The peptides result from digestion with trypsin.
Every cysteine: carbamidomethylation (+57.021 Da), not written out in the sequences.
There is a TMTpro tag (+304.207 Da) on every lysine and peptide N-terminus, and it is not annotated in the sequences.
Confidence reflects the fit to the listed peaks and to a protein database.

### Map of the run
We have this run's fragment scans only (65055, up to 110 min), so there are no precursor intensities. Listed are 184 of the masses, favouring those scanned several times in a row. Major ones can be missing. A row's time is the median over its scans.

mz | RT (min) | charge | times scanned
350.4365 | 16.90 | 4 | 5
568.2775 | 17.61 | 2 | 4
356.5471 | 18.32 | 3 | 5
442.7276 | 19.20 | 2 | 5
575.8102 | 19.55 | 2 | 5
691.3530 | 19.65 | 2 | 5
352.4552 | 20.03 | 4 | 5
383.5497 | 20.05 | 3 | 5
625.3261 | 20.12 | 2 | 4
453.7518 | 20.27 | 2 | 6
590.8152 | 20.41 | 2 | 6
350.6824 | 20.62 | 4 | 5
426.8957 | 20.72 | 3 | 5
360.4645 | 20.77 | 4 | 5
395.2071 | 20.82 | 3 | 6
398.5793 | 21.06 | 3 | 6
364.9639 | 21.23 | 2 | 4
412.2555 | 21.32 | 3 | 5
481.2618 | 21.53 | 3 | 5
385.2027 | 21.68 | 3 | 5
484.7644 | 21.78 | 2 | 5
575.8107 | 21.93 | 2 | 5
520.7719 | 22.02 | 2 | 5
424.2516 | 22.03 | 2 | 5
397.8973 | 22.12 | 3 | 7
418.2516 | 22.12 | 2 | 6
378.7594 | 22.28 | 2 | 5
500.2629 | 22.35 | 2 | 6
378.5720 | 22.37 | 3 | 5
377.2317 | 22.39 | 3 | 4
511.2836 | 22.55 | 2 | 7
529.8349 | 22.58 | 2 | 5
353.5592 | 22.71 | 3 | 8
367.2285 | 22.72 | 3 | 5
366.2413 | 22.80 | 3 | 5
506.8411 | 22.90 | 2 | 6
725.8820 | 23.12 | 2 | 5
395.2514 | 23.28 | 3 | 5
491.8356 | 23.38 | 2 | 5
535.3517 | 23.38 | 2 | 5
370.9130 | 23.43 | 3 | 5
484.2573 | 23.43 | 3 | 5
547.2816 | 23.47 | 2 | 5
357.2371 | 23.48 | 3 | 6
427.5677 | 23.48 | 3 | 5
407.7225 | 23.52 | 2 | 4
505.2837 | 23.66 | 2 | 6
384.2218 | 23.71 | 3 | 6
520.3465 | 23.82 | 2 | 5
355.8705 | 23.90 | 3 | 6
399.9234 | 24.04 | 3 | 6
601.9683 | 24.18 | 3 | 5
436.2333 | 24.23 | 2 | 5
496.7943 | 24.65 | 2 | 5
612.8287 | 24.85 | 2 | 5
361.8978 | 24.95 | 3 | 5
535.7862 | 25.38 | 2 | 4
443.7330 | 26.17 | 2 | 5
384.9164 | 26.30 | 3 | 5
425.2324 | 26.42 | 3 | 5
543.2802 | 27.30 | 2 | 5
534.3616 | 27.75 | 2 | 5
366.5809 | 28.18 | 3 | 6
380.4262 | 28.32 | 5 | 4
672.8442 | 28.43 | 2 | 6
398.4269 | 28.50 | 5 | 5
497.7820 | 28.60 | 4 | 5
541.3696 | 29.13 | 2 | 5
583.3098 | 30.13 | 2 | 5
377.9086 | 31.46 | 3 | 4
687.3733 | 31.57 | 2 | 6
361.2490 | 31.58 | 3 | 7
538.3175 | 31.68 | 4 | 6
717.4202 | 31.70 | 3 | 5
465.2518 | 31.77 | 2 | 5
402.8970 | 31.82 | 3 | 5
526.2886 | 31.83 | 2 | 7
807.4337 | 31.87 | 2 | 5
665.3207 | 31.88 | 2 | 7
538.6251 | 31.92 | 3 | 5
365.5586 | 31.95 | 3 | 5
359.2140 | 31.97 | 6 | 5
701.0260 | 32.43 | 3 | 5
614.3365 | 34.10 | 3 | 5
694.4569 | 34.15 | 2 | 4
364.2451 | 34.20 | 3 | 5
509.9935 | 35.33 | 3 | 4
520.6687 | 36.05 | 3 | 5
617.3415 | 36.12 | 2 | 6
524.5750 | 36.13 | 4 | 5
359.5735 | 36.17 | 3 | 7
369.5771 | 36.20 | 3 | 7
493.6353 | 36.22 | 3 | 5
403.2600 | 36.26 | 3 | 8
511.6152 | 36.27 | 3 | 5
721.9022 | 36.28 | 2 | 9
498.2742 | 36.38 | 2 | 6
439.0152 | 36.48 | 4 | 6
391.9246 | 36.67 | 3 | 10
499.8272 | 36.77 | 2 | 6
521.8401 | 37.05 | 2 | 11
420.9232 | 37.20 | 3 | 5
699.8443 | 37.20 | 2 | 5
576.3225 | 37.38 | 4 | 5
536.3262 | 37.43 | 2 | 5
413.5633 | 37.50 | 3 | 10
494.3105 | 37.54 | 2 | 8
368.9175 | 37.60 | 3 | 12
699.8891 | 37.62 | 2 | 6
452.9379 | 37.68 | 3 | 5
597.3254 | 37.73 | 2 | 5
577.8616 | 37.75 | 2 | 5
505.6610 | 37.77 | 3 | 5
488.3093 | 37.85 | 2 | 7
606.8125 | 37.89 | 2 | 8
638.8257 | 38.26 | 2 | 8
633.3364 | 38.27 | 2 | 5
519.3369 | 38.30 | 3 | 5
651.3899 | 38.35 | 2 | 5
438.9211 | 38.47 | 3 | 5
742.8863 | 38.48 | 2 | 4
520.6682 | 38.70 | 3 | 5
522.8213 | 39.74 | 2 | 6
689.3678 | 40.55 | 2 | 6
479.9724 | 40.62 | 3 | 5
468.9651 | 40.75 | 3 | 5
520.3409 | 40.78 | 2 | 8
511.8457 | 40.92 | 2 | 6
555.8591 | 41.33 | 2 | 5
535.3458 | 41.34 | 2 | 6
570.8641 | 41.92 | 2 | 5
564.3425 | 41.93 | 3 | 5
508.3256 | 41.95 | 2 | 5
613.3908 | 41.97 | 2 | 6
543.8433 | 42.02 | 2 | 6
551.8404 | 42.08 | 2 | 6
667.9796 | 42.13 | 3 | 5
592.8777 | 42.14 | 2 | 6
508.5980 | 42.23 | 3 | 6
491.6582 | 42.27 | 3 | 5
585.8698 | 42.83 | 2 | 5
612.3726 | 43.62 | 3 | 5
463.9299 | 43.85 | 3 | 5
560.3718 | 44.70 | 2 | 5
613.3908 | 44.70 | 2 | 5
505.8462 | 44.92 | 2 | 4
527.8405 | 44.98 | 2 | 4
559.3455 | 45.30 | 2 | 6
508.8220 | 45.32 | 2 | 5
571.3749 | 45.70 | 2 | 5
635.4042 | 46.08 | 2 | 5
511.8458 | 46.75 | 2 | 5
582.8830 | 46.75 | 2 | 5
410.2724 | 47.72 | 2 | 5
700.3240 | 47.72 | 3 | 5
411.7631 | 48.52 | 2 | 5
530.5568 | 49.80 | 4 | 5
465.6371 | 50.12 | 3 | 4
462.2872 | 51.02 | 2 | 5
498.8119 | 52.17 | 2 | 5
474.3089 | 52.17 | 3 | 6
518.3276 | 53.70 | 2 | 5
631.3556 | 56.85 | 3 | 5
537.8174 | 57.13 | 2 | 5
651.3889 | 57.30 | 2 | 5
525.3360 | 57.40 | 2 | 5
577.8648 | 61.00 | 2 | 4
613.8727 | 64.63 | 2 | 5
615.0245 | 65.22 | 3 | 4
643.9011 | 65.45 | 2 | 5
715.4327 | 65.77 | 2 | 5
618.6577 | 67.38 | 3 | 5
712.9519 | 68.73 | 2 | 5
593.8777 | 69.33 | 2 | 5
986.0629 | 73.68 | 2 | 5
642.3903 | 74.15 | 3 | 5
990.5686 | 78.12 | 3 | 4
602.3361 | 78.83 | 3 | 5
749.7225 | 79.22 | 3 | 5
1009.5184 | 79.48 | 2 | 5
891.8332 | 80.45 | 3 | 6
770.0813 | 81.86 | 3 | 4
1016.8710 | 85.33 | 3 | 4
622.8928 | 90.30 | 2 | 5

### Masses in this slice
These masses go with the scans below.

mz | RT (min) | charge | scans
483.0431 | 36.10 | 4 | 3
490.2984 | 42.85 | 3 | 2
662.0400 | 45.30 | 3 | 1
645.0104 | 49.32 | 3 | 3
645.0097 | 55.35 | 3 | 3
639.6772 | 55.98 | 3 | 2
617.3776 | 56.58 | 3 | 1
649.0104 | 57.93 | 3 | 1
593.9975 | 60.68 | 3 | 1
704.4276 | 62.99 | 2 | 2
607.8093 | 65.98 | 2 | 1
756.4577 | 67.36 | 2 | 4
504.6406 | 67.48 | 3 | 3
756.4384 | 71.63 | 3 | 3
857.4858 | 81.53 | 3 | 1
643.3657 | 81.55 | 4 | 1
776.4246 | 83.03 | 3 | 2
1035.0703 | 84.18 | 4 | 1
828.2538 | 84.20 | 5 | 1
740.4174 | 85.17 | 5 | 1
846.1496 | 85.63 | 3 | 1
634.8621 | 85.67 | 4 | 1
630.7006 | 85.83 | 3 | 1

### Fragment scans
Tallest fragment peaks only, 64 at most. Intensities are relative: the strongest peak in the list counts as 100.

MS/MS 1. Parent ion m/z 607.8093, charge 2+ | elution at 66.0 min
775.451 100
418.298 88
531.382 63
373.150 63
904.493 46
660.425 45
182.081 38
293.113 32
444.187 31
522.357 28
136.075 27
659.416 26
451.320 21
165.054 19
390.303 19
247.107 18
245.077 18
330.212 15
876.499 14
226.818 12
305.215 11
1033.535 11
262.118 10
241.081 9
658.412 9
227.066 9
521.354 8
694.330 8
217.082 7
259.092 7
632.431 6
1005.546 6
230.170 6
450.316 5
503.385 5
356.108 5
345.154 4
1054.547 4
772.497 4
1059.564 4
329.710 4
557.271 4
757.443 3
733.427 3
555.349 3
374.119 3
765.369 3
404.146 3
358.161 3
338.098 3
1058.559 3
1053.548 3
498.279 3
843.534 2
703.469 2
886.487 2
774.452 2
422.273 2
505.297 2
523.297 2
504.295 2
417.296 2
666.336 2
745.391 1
Assigned peaks:
| m/z | ion |
|---|---|
| 182.081 | y1 |
| 418.298 | b1 |
| 531.382 | b2 |
| 660.425 | b3 |
| 775.451 | b4 |
| 904.493 | b5 |
| 1033.535 | b6 |
| 293.113 | y2-H2O |
| 757.443 | b4-H2O |
| 886.487 | b5-H2O |
| 390.303 | a1 |
| 503.385 | a2 |
| 632.431 | a3 |
| 876.499 | a5 |
| 1005.546 | a6 |
| 217.082 | int ED-CO |
| 227.066 | int ED-H2O |
| 241.081 | int EE-H2O |
| 245.077 | int ED |
| 259.092 | int EE |
| 356.108 | int EDE-H2O |
| 358.161 | int IED |
| 374.119 | int EDE |
| 136.075 | imm. Y |
| 305.215 | intact tag |
ID: LIEDEEY - firm

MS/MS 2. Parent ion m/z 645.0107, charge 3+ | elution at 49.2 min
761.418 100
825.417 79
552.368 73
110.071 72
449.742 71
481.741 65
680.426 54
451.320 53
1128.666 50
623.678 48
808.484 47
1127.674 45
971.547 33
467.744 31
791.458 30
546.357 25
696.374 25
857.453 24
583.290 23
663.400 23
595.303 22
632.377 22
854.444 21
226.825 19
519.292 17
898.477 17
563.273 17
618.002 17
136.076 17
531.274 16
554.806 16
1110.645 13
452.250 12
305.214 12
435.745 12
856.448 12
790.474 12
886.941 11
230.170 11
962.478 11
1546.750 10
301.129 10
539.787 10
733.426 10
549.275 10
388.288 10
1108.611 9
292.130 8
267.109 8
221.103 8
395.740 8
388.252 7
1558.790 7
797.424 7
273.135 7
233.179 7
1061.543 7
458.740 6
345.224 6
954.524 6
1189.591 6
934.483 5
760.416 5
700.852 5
Assigned peaks:
| m/z | ion |
|---|---|
| 451.320 | y1 |
| 552.368 | y2 |
| 680.426 | y3 |
| 808.484 | y4 |
| 971.547 | y5 |
| 1108.611 | y6 |
| 554.806 | y6^2 |
| 452.250 | b1 |
| 583.290 | b2 |
| 696.374 | b3 |
| 825.417 | b4 |
| 962.478 | b5 |
| 481.741 | b5^2 |
| 563.273 | b6^2 |
| 663.400 | y3-NH3 |
| 790.474 | y4-H2O |
| 791.458 | y4-NH3 |
| 395.740 | y4-H2O^2 |
| 954.524 | y5-NH3 |
| 519.292 | b2-CH4SO |
| 632.377 | b3-CH4SO |
| 761.418 | b4-CH4SO |
| 898.477 | b5-CH4SO |
| 1061.543 | b6-CH4SO |
| 1189.591 | b7-CH4SO |
| 797.424 | a4 |
| 934.483 | a5 |
| 623.678 | precursor-CH4SO^3 |
| 267.109 | int EH |
| 273.135 | int HY-CO |
| 292.130 | int YQ |
| 301.129 | int HY |
| 110.071 | imm. H |
| 136.076 | imm. Y |
| 305.214 | intact tag |
ID: M(+15.99)MLEHYQQTK - firm

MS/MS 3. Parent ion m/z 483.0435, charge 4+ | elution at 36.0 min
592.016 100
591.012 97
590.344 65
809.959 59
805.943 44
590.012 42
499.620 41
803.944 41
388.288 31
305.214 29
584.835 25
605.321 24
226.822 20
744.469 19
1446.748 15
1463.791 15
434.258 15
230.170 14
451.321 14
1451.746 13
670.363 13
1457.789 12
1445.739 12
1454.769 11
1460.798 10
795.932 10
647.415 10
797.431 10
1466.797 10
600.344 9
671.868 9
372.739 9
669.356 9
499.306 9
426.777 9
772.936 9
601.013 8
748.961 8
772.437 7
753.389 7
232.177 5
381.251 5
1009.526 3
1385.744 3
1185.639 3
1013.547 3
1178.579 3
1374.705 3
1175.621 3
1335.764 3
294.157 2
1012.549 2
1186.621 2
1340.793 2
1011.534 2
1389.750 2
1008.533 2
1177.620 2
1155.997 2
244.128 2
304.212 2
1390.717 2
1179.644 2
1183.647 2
Assigned peaks:
| m/z | ion |
|---|---|
| 451.321 | y1 |
| 304.212 | y2^2 |
| 381.251 | y4^2 |
| 499.306 | y9^3 |
| 434.258 | b1 |
| 605.321 | b4 |
| 584.835 | b6^2 |
| 647.415 | y3-NH3 |
| 744.469 | y4-NH3 |
| 372.739 | y4-NH3^2 |
| 305.214 | intact tag |
ID: EGGGMKPGRK - good

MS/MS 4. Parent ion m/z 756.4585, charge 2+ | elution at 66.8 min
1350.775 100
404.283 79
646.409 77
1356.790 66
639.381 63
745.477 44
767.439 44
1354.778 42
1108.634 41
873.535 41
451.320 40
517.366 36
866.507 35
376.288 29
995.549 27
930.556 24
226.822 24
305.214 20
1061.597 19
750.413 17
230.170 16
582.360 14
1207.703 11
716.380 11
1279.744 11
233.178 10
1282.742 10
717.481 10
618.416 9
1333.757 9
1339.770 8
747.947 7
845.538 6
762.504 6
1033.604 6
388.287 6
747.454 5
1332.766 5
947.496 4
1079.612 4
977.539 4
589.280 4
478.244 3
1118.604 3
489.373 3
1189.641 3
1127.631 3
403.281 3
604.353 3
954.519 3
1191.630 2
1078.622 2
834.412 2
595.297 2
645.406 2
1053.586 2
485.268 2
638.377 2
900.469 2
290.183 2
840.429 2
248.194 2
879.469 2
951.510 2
Assigned peaks:
| m/z | ion |
|---|---|
| 451.320 | y1 |
| 582.360 | y2 |
| 639.381 | y3 |
| 767.439 | y4 |
| 866.507 | y5 |
| 995.549 | y6 |
| 1108.634 | y7 |
| 404.283 | b1 |
| 517.366 | b2 |
| 646.409 | b3 |
| 745.477 | b4 |
| 873.535 | b5 |
| 930.556 | b6 |
| 1061.597 | b7 |
| 750.413 | y4-NH3 |
| 977.539 | y6-H2O |
| 376.288 | a1 |
| 489.373 | a2 |
| 618.416 | a3 |
| 717.481 | a4 |
| 845.538 | a5 |
| 1033.604 | a7 |
| 747.454 | precursor-H2O^2 |
| 747.947 | precursor-NH3^2 |
| 305.214 | intact tag |
ID: VLEVQGMK - firm

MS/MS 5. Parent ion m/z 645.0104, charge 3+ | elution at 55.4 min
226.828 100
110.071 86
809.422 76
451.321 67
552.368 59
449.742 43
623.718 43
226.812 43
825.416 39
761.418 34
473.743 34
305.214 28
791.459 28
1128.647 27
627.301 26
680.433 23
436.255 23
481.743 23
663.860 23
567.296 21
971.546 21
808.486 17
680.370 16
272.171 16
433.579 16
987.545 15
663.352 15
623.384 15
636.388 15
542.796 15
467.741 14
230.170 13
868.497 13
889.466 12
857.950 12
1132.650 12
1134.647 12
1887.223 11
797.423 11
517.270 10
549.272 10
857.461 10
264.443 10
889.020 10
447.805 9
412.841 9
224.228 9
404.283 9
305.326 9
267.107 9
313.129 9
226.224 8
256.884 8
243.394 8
Same precursor as scan 2, but 6 min later. A modification may sit on another residue here, which would move the fragments between the two sites. Recurring here: scan 2's b4, b5^2, y1, y2, y3, y4 and y5.
Assigned peaks:
| m/z | ion |
|---|---|
| 451.321 | y1 |
| 552.368 | y2 |
| 680.433 | y3 |
| 808.486 | y4 |
| 971.546 | y5 |
| 436.255 | b1 |
| 825.416 | b4 |
| 481.743 | b5^2 |
| 627.301 | b7^2 |
| 791.459 | y4-NH3 |
| 761.418 | b4-CH4SO |
| 797.423 | a4 |
| 110.071 | imm. H |
| 305.214 | intact tag |
ID: MM(+15.99)LEHYQQTK - fair; alternatively MMLEH(+15.99)YQQTK - speculative
The peaks do not settle the modification site.

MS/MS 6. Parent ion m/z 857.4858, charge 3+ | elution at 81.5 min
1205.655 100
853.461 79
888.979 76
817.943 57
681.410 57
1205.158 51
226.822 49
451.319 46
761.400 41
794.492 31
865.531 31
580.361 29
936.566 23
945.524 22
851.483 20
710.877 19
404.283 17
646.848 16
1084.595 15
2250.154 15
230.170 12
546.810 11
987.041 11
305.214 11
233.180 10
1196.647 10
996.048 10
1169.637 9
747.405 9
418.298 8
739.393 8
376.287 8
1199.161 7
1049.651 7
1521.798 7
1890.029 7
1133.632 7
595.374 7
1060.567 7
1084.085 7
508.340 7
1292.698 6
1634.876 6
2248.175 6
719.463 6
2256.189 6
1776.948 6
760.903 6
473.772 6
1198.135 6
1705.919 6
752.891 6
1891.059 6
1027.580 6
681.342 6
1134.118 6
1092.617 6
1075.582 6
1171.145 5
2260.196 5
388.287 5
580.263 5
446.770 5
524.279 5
Assigned peaks:
| m/z | ion |
|---|---|
| 451.319 | y1 |
| 580.361 | y2 |
| 681.410 | y3 |
| 794.492 | y4 |
| 865.531 | y5 |
| 936.566 | y6 |
| 1049.651 | y7 |
| 1084.085 | y17^2 |
| 404.283 | b1 |
| 446.770 | b5^2 |
| 1092.617 | b7 |
| 546.810 | b7^2 |
| 1292.698 | b9 |
| 646.848 | b9^2 |
| 710.877 | b10^2 |
| 1521.798 | b11 |
| 761.400 | b11^2 |
| 1634.876 | b12 |
| 817.943 | b12^2 |
| 1705.919 | b13 |
| 853.461 | b13^2 |
| 1776.948 | b14 |
| 888.979 | b14^2 |
| 1890.029 | b15 |
| 945.524 | b15^2 |
| 996.048 | b16^2 |
| 1060.567 | b17^2 |
| 473.772 | b6-NH3^2 |
| 1075.582 | b7-NH3 |
| 752.891 | b11-NH3^2 |
| 987.041 | b16-H2O^2 |
| 376.287 | a1 |
| 851.483 | precursor-H2O^3 |
| 305.214 | intact tag |
| 1084.595 | y17^2+i |
ID: VFANRAEAEQTLAALTEK - firm

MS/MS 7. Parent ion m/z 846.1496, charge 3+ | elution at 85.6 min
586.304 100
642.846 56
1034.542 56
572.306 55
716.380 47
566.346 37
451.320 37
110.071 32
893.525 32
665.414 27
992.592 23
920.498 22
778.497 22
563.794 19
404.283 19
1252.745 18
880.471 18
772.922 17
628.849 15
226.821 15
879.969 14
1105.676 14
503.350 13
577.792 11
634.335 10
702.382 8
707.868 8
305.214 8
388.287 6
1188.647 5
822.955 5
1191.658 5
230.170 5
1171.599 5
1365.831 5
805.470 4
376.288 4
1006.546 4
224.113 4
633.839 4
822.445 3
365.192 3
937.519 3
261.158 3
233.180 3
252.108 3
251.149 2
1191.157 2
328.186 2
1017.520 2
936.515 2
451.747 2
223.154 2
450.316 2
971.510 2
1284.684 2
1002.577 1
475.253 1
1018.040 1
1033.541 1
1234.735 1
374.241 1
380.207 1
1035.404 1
Assigned peaks:
| m/z | ion |
|---|---|
| 451.320 | y1 |
| 566.346 | y2 |
| 665.414 | y3 |
| 778.497 | y4 |
| 893.525 | y5 |
| 992.592 | y6 |
| 1105.676 | y7 |
| 1252.745 | y8 |
| 1365.831 | y9 |
| 404.283 | b1 |
| 503.350 | b2 |
| 805.470 | b6 |
| 920.498 | b7 |
| 1034.542 | b8 |
| 1171.599 | b9 |
| 586.304 | b9^2 |
| 1284.684 | b10 |
| 642.846 | b10^2 |
| 716.380 | b11^2 |
| 772.922 | b12^2 |
| 879.969 | b14^2 |
| 936.515 | b15^2 |
| 1234.735 | y8-H2O |
| 1017.520 | b8-NH3 |
| 577.792 | b9-NH3^2 |
| 633.839 | b10-H2O^2 |
| 634.335 | b10-NH3^2 |
| 707.868 | b11-NH3^2 |
| 376.288 | a1 |
| 1006.546 | a8 |
| 223.154 | int HL-CO |
| 224.113 | int NH-CO |
| 251.149 | int HL |
| 252.108 | int NH |
| 261.158 | int LF |
| 328.186 | int LVD |
| 365.192 | int NHL |
| 374.241 | int LFL |
| 475.253 | int FLVD |
| 110.071 | imm. H |
| 305.214 | intact tag |
| 880.471 | b14^2+i |
ID: VVSGGTDNHLFLVDLVDK - firm

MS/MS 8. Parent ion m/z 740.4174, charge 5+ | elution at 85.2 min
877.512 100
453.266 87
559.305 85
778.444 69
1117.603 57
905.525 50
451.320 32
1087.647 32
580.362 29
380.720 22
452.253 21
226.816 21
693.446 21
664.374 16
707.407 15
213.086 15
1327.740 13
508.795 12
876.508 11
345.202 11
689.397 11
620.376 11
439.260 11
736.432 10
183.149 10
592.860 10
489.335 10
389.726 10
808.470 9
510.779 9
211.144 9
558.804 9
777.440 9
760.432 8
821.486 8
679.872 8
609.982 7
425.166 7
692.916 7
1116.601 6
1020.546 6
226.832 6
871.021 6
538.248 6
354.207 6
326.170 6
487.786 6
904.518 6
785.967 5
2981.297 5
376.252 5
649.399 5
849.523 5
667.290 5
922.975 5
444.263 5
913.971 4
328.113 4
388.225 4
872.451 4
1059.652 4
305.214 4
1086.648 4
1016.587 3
Assigned peaks:
| m/z | ion |
|---|---|
| 451.320 | y1 |
| 592.860 | y5^2 |
| 649.399 | y6^2 |
| 692.916 | y7^2 |
| 736.432 | y8^2 |
| 785.967 | y9^2 |
| 821.486 | y10^2 |
| 871.021 | y11^2 |
| 388.225 | b4^2 |
| 452.253 | b5^2 |
| 1016.587 | b6 |
| 508.795 | b6^2 |
| 679.872 | b9^2 |
| 872.451 | b13^2 |
| 922.975 | b14^2 |
| 913.971 | b14-H2O^2 |
| 1020.546 | b16-NH3^2 |
| 305.214 | intact tag |
ID: HVYAQIINDVDGNTLVAVSSLGKEDK - good

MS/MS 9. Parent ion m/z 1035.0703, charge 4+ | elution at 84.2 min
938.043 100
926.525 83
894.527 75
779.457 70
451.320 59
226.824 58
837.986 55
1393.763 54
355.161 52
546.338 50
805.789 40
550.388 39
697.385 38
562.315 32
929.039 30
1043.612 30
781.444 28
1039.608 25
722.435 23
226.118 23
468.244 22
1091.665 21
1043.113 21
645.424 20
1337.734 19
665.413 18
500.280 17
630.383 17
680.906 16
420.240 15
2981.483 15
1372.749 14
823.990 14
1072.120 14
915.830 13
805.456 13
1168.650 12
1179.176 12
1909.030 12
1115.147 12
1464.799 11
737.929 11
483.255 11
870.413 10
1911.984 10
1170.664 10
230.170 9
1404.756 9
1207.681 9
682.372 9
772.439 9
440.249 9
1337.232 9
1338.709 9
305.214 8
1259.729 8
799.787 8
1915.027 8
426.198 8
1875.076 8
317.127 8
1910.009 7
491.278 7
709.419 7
Assigned peaks:
| m/z | ion |
|---|---|
| 451.320 | y1 |
| 550.388 | y2 |
| 665.413 | y3 |
| 722.435 | y4 |
| 779.457 | y5 |
| 926.525 | y6 |
| 1039.608 | y7 |
| 1168.650 | y8 |
| 1393.763 | y10 |
| 697.385 | y10^2 |
| 1464.799 | y11 |
| 420.240 | b1 |
| 491.278 | b2 |
| 562.315 | b3 |
| 1091.665 | b5 |
| 546.338 | b5^2 |
| 630.383 | b7^2 |
| 680.906 | b8^2 |
| 709.419 | b9^2 |
| 737.929 | b10^2 |
| 781.444 | b11^2 |
| 837.986 | b12^2 |
| 894.527 | b13^2 |
| 1875.076 | b14 |
| 938.043 | b14^2 |
| 1043.113 | b16^2 |
| 1115.147 | b18^2 |
| 1179.176 | b19^2 |
| 1207.681 | b20^2 |
| 1337.232 | b22^2 |
| 1372.749 | b23^2 |
| 772.439 | b11-H2O^2 |
| 929.039 | b14-H2O^2 |
| 1170.664 | b19-NH3^2 |
| 226.118 | int PQ |
| 317.127 | int QGM |
| 355.161 | int PQE |
| 426.198 | int APQE |
| 468.244 | int PQEI |
| 483.255 | int PLGSQ |
| 305.214 | intact tag |
| 1043.612 | b16^2+i |
| 1337.734 | b22^2+i |
ID: DAAPKPATGGSLLSPLGSQGMQAPQEIFGGDVK - firm

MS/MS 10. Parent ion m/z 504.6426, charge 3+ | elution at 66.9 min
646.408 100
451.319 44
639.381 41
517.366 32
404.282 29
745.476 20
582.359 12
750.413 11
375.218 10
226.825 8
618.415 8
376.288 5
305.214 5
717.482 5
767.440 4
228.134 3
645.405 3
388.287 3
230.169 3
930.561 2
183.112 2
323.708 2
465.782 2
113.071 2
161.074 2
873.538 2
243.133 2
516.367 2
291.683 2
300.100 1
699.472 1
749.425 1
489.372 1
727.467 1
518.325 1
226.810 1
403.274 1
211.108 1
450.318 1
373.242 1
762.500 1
The same neutral mass as scan 4, in a different charge state and at about the same time. Shared peaks include that scan's b3, b4, b5, b6, y1, y2, y3 and y4.
Assigned peaks:
| m/z | ion |
|---|---|
| 451.319 | y1 |
| 582.359 | y2 |
| 291.683 | y2^2 |
| 639.381 | y3 |
| 767.440 | y4 |
| 404.282 | b1 |
| 517.366 | b2 |
| 646.408 | b3 |
| 745.476 | b4 |
| 873.538 | b5 |
| 930.561 | b6 |
| 749.425 | y4-H2O |
| 750.413 | y4-NH3 |
| 727.467 | b4-H2O |
| 376.288 | a1 |
| 489.372 | a2 |
| 618.415 | a3 |
| 717.482 | a4 |
| 228.134 | int VQ |
| 243.133 | int LE |
| 305.214 | intact tag |
ID: VLEVQGMK - firm

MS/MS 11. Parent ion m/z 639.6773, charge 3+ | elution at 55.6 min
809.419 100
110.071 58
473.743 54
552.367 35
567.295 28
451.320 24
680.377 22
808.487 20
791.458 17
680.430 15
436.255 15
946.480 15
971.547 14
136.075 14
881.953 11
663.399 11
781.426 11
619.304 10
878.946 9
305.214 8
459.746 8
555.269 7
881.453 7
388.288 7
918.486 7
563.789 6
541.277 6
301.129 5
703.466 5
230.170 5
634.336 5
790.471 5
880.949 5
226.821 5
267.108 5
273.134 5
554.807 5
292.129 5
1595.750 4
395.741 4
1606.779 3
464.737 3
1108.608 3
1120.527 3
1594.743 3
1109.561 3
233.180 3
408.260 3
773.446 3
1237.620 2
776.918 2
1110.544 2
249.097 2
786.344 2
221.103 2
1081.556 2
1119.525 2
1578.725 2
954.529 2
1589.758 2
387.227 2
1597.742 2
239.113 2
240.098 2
Against scan 2, this peptide measures about 16.00 Da lighter. Recurring here: scan 2's y1, y2, y3, y4, y5, y6 and y6^2. Shifted by that mass: scan 2's b1 to 436.255, b2 to 567.295, b3 to 680.377, b4 to 809.419, b5 to 946.480.
Assigned peaks:
| m/z | ion |
|---|---|
| 451.320 | y1 |
| 552.367 | y2 |
| 680.430 | y3 |
| 808.487 | y4 |
| 971.547 | y5 |
| 1108.608 | y6 |
| 554.807 | y6^2 |
| 436.255 | b1 |
| 567.295 | b2 |
| 680.377 | b3 |
| 809.419 | b4 |
| 946.480 | b5 |
| 473.743 | b5^2 |
| 619.304 | b7^2 |
| 663.399 | y3-NH3 |
| 790.471 | y4-H2O |
| 791.458 | y4-NH3 |
| 395.741 | y4-H2O^2 |
| 954.529 | y5-NH3 |
| 464.737 | b5-H2O^2 |
| 408.260 | a1 |
| 781.426 | a4 |
| 918.486 | a5 |
| 239.113 | int EH-CO |
| 249.097 | int EH-H2O |
| 267.108 | int EH |
| 273.134 | int HY-CO |
| 292.129 | int YQ |
| 301.129 | int HY |
| 110.071 | imm. H |
| 136.075 | imm. Y |
| 305.214 | intact tag |
ID: MMLEHYQQTK - firm

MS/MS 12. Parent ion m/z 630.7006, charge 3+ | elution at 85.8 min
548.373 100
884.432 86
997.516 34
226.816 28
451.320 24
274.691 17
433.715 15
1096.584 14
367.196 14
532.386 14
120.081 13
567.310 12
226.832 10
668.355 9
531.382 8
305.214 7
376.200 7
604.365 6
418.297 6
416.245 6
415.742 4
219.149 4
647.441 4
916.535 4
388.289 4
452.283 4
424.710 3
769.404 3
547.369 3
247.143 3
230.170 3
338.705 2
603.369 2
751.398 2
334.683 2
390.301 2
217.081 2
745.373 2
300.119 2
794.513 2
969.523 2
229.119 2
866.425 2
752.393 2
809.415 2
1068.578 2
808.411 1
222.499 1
Assigned peaks:
| m/z | ion |
|---|---|
| 451.320 | y1 |
| 548.373 | y2 |
| 274.691 | y2^2 |
| 647.441 | y3 |
| 794.513 | y4 |
| 452.283 | b1 |
| 567.310 | b2 |
| 668.355 | b3 |
| 769.404 | b4 |
| 884.432 | b5 |
| 997.516 | b6 |
| 1096.584 | b7 |
| 751.398 | b4-H2O |
| 866.425 | b5-H2O |
| 969.523 | a6 |
| 217.081 | int DT |
| 219.149 | int VF-CO |
| 229.119 | int DL |
| 247.143 | int VF |
| 120.081 | imm. F |
| 305.214 | intact tag |
ID: FDTTDLVFVPK - firm

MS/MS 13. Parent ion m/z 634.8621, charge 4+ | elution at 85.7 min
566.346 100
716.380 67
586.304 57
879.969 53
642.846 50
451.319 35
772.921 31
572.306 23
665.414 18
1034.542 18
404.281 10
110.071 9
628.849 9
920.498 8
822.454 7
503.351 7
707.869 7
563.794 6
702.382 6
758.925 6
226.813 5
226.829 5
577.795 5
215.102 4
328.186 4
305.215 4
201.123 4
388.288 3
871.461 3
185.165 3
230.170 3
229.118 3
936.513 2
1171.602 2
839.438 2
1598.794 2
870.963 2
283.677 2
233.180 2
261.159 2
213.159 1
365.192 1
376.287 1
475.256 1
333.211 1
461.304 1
The same neutral mass as scan 7, at another charge and at about the same time. Recurring here: that scan's b10^2, b11^2, b12^2, b14^2, b15^2, y1, y2 and y3.
Assigned peaks:
| m/z | ion |
|---|---|
| 451.319 | y1 |
| 566.346 | y2 |
| 283.677 | y2^2 |
| 665.414 | y3 |
| 333.211 | y3^2 |
| 404.281 | b1 |
| 503.351 | b2 |
| 920.498 | b7 |
| 1034.542 | b8 |
| 1171.602 | b9 |
| 586.304 | b9^2 |
| 642.846 | b10^2 |
| 716.380 | b11^2 |
| 772.921 | b12^2 |
| 822.454 | b13^2 |
| 879.969 | b14^2 |
| 936.513 | b15^2 |
| 577.795 | b9-NH3^2 |
| 707.869 | b11-NH3^2 |
| 870.963 | b14-H2O^2 |
| 871.461 | b14-NH3^2 |
| 376.287 | a1 |
| 185.165 | int LV-CO |
| 201.123 | int DL-CO |
| 213.159 | int LV |
| 215.102 | int VD |
| 229.118 | int DL |
| 261.159 | int LF |
| 328.186 | int LVD |
| 365.192 | int NHL |
| 475.256 | int FLVD |
| 110.071 | imm. H |
| 305.215 | intact tag |
ID: VVSGGTDNHLFLVDLVDK - firm

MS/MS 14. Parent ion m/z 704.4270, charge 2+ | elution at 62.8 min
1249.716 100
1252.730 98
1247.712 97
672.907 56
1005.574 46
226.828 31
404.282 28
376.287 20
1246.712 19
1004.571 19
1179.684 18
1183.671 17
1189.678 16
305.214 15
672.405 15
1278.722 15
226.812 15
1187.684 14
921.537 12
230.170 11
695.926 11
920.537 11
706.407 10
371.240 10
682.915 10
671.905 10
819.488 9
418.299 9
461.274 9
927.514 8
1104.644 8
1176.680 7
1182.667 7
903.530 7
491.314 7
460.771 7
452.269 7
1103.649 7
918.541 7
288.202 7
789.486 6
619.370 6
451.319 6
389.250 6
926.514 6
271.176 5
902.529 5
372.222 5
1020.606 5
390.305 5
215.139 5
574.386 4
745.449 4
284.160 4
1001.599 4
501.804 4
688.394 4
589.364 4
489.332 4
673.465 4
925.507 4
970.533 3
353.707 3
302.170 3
Assigned peaks:
| m/z | ion |
|---|---|
| 288.202 | y2 |
| 389.250 | y3 |
| 589.364 | y5 |
| 789.486 | y7 |
| 1004.571 | y9 |
| 404.282 | b1 |
| 491.314 | b2 |
| 619.370 | b3 |
| 706.407 | b4 |
| 819.488 | b5 |
| 920.537 | b6 |
| 271.176 | y2-NH3 |
| 371.240 | y3-H2O |
| 372.222 | y3-NH3 |
| 688.394 | b4-H2O |
| 902.529 | b6-H2O |
| 1001.599 | b7-H2O |
| 376.287 | a1 |
| 305.214 | intact tag |
| 921.537 | b6+i |
ID: VSQSLTVTLR - firm

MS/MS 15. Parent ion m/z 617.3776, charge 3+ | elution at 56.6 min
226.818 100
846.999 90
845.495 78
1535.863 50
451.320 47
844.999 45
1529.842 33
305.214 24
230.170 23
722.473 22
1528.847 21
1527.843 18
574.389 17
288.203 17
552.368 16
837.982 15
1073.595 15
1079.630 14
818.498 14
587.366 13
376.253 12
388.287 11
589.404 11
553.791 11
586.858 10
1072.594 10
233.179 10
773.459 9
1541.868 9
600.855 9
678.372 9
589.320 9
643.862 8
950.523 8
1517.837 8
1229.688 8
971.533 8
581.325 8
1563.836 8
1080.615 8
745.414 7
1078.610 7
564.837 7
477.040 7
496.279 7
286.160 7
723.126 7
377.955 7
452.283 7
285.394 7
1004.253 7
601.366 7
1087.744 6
Assigned peaks:
| m/z | ion |
|---|---|
| 451.320 | y1 |
| 722.473 | y4 |
| 452.283 | b1 |
| 581.325 | b2 |
| 564.837 | b4^2 |
| 1229.688 | b5 |
| 643.862 | b6^2 |
| 305.214 | intact tag |
ID: FEKDTGIK - good

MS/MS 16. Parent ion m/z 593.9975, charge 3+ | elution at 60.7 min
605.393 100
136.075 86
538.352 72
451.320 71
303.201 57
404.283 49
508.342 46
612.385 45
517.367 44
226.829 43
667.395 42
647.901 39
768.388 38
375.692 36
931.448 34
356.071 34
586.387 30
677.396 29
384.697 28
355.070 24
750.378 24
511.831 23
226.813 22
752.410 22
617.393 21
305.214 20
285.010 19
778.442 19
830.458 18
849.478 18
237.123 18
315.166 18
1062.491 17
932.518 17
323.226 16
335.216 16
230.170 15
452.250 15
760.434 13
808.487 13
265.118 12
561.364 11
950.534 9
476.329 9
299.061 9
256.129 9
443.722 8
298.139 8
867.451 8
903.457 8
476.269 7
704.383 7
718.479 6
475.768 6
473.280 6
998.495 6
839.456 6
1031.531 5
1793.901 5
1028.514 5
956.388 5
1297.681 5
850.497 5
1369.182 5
Assigned peaks:
| m/z | ion |
|---|---|
| 451.320 | y1 |
| 538.352 | y2 |
| 667.395 | y3 |
| 830.458 | y4 |
| 404.283 | b1 |
| 517.367 | b2 |
| 677.396 | b3 |
| 778.442 | b4 |
| 849.478 | b5 |
| 950.534 | b6 |
| 760.434 | b4-H2O |
| 932.518 | b6-H2O |
| 136.075 | imm. Y |
| 305.214 | intact tag |
ID: VLCTATYESK - firm

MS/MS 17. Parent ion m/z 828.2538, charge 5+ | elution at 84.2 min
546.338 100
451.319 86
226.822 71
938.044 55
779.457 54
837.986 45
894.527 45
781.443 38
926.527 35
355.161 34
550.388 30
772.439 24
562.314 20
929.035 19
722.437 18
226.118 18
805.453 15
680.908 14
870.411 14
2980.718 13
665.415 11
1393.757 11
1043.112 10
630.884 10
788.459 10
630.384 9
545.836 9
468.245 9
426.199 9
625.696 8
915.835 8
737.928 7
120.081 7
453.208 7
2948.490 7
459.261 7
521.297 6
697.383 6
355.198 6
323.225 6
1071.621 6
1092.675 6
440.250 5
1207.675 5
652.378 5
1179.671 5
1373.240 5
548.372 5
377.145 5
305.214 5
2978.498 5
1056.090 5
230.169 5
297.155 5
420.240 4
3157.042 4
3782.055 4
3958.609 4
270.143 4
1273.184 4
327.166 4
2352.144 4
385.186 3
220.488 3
Same neutral mass as scan 9, at another charge and at about the same time. Shared peaks include that scan's y1, y2, y3, y4, y5, y6, y10 and y10^2.
Assigned peaks:
| m/z | ion |
|---|---|
| 451.319 | y1 |
| 550.388 | y2 |
| 665.415 | y3 |
| 722.437 | y4 |
| 779.457 | y5 |
| 926.527 | y6 |
| 1393.757 | y10 |
| 697.383 | y10^2 |
| 420.240 | b1 |
| 562.314 | b3 |
| 546.338 | b5^2 |
| 630.384 | b7^2 |
| 680.908 | b8^2 |
| 737.928 | b10^2 |
| 781.443 | b11^2 |
| 837.986 | b12^2 |
| 894.527 | b13^2 |
| 938.044 | b14^2 |
| 1043.112 | b16^2 |
| 1071.621 | b17^2 |
| 1207.675 | b20^2 |
| 772.439 | b11-H2O^2 |
| 929.035 | b14-H2O^2 |
| 226.118 | int PQ |
| 270.143 | int PAT |
| 297.155 | int QAP |
| 327.166 | int PATG |
| 355.161 | int PQE |
| 355.198 | int SPLG |
| 377.145 | int FGGD |
| 426.199 | int APQE |
| 468.245 | int PQEI |
| 120.081 | imm. F |
| 305.214 | intact tag |
| 630.884 | b7^2+i |
ID: DAAPKPATGGSLLSPLGSQGMQAPQEIFGGDVK - firm

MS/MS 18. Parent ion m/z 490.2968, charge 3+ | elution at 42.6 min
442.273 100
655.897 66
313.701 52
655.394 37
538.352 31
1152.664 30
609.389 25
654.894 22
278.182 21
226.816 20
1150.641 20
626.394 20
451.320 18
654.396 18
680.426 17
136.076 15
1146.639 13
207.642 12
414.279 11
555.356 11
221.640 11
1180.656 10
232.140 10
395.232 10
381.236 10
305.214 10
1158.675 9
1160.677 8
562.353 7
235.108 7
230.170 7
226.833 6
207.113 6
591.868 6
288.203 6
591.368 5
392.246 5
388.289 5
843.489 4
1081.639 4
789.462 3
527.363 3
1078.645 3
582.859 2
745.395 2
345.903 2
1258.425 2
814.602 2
Assigned peaks:
| m/z | ion |
|---|---|
| 451.320 | y1 |
| 538.352 | y2 |
| 609.389 | y3 |
| 680.426 | y4 |
| 843.489 | y5 |
| 442.273 | b1 |
| 221.640 | b1^2 |
| 555.356 | b2 |
| 278.182 | b2^2 |
| 626.394 | b3 |
| 313.701 | b3^2 |
| 789.462 | b4 |
| 395.232 | b4^2 |
| 414.279 | a1 |
| 527.363 | a2 |
| 207.113 | int AY-CO |
| 235.108 | int AY |
| 136.076 | imm. Y |
| 305.214 | intact tag |
ID: HIAYAASK - firm

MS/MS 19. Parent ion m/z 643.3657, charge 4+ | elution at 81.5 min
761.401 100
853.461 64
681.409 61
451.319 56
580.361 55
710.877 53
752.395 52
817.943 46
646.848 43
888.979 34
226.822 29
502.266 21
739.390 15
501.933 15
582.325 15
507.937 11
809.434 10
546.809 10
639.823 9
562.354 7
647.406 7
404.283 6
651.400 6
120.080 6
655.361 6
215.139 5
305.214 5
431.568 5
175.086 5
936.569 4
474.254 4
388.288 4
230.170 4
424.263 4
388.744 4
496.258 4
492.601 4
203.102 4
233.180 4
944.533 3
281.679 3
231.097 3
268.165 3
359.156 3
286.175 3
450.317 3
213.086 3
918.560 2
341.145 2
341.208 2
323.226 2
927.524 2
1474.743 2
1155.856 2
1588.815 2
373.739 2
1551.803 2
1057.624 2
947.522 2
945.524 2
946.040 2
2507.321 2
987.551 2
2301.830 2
Same neutral mass as scan 6, at another charge and at about the same time. Shared peaks include that scan's b12^2, b13^2, b14^2, b15^2, y1, y2, y3 and y6.
Assigned peaks:
| m/z | ion |
|---|---|
| 451.319 | y1 |
| 580.361 | y2 |
| 681.409 | y3 |
| 341.208 | y3^2 |
| 936.569 | y6 |
| 404.283 | b1 |
| 546.809 | b7^2 |
| 582.325 | b8^2 |
| 646.848 | b9^2 |
| 710.877 | b10^2 |
| 761.401 | b11^2 |
| 817.943 | b12^2 |
| 853.461 | b13^2 |
| 888.979 | b14^2 |
| 945.524 | b15^2 |
| 562.354 | y2-H2O |
| 281.679 | y2-H2O^2 |
| 388.744 | y4-H2O^2 |
| 424.263 | y5-H2O^2 |
| 918.560 | y6-H2O |
| 752.395 | b11-H2O^2 |
| 809.434 | b12-NH3^2 |
| 203.102 | int TE-CO |
| 213.086 | int TE-H2O |
| 215.139 | int TL |
| 231.097 | int TE |
| 268.165 | int TLA-H2O |
| 286.175 | int TLA |
| 341.145 | int EQT-H2O |
| 359.156 | int EQT |
| 120.080 | imm. F |
| 305.214 | intact tag |
ID: VFANRAEAEQTLAALTEK - firm

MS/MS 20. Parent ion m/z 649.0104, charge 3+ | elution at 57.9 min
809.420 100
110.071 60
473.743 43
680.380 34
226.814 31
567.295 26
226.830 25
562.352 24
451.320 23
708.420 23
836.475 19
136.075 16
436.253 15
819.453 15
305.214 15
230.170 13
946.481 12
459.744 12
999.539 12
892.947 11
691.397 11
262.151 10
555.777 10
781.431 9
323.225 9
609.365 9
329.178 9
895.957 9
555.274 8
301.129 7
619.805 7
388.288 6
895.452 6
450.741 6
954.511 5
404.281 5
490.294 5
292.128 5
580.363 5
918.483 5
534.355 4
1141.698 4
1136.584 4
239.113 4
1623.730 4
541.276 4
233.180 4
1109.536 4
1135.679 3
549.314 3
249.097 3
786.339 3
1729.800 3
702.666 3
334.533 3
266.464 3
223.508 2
Against scan 11, the neutral mass is about 28.00 Da heavier. The peaks in common include that scan's b1, b2, b3, b4, b5, b5^2 and y1. Shifted by that mass: scan 11's y2 to 580.363, y3 to 708.420, y4 to 836.475, y5 to 999.539, y6 to 1136.584.
Assigned peaks:
| m/z | ion |
|---|---|
| 451.320 | y1 |
| 580.363 | y2 |
| 708.420 | y3 |
| 836.475 | y4 |
| 999.539 | y5 |
| 1136.584 | y6 |
| 436.253 | b1 |
| 567.295 | b2 |
| 680.380 | b3 |
| 809.420 | b4 |
| 946.481 | b5 |
| 473.743 | b5^2 |
| 1109.536 | b6 |
| 555.274 | b6^2 |
| 562.352 | y2-H2O |
| 691.397 | y3-NH3 |
| 819.453 | y4-NH3 |
| 781.431 | a4 |
| 918.483 | a5 |
| 292.128 | int YQ |
| 301.129 | int HY |
| 110.071 | imm. H |
| 136.075 | imm. Y |
| 305.214 | intact tag |
| 555.777 | b6^2+i |
ID: MMLEHYQQT(+27.99)K - good

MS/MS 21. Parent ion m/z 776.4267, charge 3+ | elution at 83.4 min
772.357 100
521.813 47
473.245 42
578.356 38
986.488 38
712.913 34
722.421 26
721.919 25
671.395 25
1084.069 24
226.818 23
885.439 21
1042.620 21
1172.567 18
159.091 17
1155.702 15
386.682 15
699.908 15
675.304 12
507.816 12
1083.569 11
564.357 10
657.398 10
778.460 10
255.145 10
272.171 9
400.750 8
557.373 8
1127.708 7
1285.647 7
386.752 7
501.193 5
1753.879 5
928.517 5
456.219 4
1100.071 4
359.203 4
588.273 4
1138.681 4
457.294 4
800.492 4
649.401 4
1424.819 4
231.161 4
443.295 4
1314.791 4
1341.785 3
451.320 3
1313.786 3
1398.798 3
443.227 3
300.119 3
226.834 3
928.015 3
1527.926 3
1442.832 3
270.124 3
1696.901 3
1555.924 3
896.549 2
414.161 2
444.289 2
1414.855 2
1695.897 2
Assigned peaks:
| m/z | ion |
|---|---|
| 272.171 | y2 |
| 359.203 | y3 |
| 473.245 | y4 |
| 588.273 | y5 |
| 675.304 | y6 |
| 772.357 | y7 |
| 386.682 | y7^2 |
| 885.439 | y8 |
| 443.227 | y8^2 |
| 986.488 | y9 |
| 1172.567 | y10 |
| 1285.647 | y11 |
| 1753.879 | y15 |
| 231.161 | b1^2 |
| 800.492 | b4 |
| 400.750 | b4^2 |
| 457.294 | b5^2 |
| 1042.620 | b6 |
| 521.813 | b6^2 |
| 1155.702 | b7 |
| 578.356 | b7^2 |
| 1341.785 | b8 |
| 671.395 | b8^2 |
| 1442.832 | b9 |
| 721.919 | b9^2 |
| 1555.924 | b10 |
| 778.460 | b10^2 |
| 928.015 | b13^2 |
| 255.145 | y2-NH3 |
| 456.219 | y4-NH3 |
| 557.373 | b2-NH3 |
| 896.549 | b5-NH3 |
| 1138.681 | b7-NH3 |
| 1424.819 | b9-H2O |
| 712.913 | b9-H2O^2 |
| 1127.708 | a7 |
| 1313.786 | a8 |
| 1527.926 | a10 |
| 300.119 | int PSD |
| 414.161 | int PSDN |
| 501.193 | int PSDNS |
| 159.091 | imm. W |
| 722.421 | b9^2+i |
| 928.517 | b13^2+i |
| 1314.791 | a8+i |
ID: RIPELELWTLPSDNSPR - firm

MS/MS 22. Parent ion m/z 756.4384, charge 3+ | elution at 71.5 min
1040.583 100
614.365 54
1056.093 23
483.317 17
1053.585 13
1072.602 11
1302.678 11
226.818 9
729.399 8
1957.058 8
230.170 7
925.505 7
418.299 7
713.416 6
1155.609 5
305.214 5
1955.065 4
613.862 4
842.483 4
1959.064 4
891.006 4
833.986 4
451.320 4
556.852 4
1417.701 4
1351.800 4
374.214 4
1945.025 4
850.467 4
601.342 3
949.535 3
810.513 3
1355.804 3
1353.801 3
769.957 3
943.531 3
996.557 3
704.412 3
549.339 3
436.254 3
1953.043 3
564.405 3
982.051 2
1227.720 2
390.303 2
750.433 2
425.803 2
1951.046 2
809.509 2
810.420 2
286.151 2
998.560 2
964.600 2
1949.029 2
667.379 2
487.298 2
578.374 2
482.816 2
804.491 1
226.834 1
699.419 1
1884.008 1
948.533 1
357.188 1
Assigned peaks:
| m/z | ion |
|---|---|
| 374.214 | y3 |
| 487.298 | y4 |
| 601.342 | y5 |
| 729.399 | y6 |
| 842.483 | y7 |
| 943.531 | y8 |
| 1040.583 | y9 |
| 1155.609 | y10 |
| 1302.678 | y11 |
| 1417.701 | y12 |
| 925.505 | y13^2 |
| 418.299 | b1 |
| 425.803 | b2^2 |
| 483.317 | b3^2 |
| 556.852 | b4^2 |
| 1227.720 | b5 |
| 614.365 | b5^2 |
| 713.416 | b7^2 |
| 769.957 | b8^2 |
| 833.986 | b9^2 |
| 891.006 | b10^2 |
| 286.151 | y2-NH3 |
| 357.188 | y3-NH3 |
| 704.412 | b7-H2O^2 |
| 390.303 | a1 |
| 750.433 | precursor-H2O^3 |
| 667.379 | int PTIQNI |
| 305.214 | intact tag |
ID: LKDFDPTIQNIAQR - firm

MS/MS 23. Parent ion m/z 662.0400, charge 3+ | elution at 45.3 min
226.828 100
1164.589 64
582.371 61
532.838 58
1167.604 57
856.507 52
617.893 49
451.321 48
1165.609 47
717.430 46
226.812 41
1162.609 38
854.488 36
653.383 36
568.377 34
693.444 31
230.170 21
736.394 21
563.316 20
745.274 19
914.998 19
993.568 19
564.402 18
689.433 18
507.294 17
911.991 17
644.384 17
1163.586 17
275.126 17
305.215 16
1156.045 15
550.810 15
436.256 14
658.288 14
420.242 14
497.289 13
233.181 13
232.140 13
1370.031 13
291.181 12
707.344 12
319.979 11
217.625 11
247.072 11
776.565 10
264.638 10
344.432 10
Assigned peaks:
| m/z | ion |
|---|---|
| 451.321 | y1 |
| 564.402 | y2 |
| 693.444 | y3 |
| 856.507 | y4 |
| 993.568 | y5 |
| 497.289 | y5^2 |
| 436.256 | b1 |
| 507.294 | b2 |
| 717.430 | b4 |
| 854.488 | b5 |
| 420.242 | y4-NH3^2 |
| 689.433 | a4 |
| 305.215 | intact tag |
ID: MAPIHHHYELK - firm

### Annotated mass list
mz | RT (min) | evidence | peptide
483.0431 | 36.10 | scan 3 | EGGGMKPGRK
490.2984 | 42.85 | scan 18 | HIAYAASK
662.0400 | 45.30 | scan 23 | MAPIHHHYELK
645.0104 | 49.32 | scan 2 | M(+15.99)MLEHYQQTK
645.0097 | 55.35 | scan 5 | MM(+15.99)LEHYQQTK (site uncertain)
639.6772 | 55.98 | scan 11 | MMLEHYQQTK
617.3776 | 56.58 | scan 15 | FEKDTGIK
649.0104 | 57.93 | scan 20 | MMLEHYQQT(+27.99)K
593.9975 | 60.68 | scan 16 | VLCTATYESK
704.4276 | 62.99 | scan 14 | VSQSLTVTLR
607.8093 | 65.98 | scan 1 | LIEDEEY
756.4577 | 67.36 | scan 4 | VLEVQGMK
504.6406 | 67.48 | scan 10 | VLEVQGMK
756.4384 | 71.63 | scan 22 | LKDFDPTIQNIAQR
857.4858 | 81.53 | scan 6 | VFANRAEAEQTLAALTEK
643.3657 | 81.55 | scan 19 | VFANRAEAEQTLAALTEK
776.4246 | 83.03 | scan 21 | RIPELELWTLPSDNSPR
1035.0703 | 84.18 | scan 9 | DAAPKPATGGSLLSPLGSQGMQAPQEIFGGDVK
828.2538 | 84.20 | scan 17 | DAAPKPATGGSLLSPLGSQGMQAPQEIFGGDVK
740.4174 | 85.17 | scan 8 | HVYAQIINDVDGNTLVAVSSLGKEDK
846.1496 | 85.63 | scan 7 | VVSGGTDNHLFLVDLVDK
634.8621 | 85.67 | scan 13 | VVSGGTDNHLFLVDLVDK
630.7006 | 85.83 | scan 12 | FDTTDLVFVPK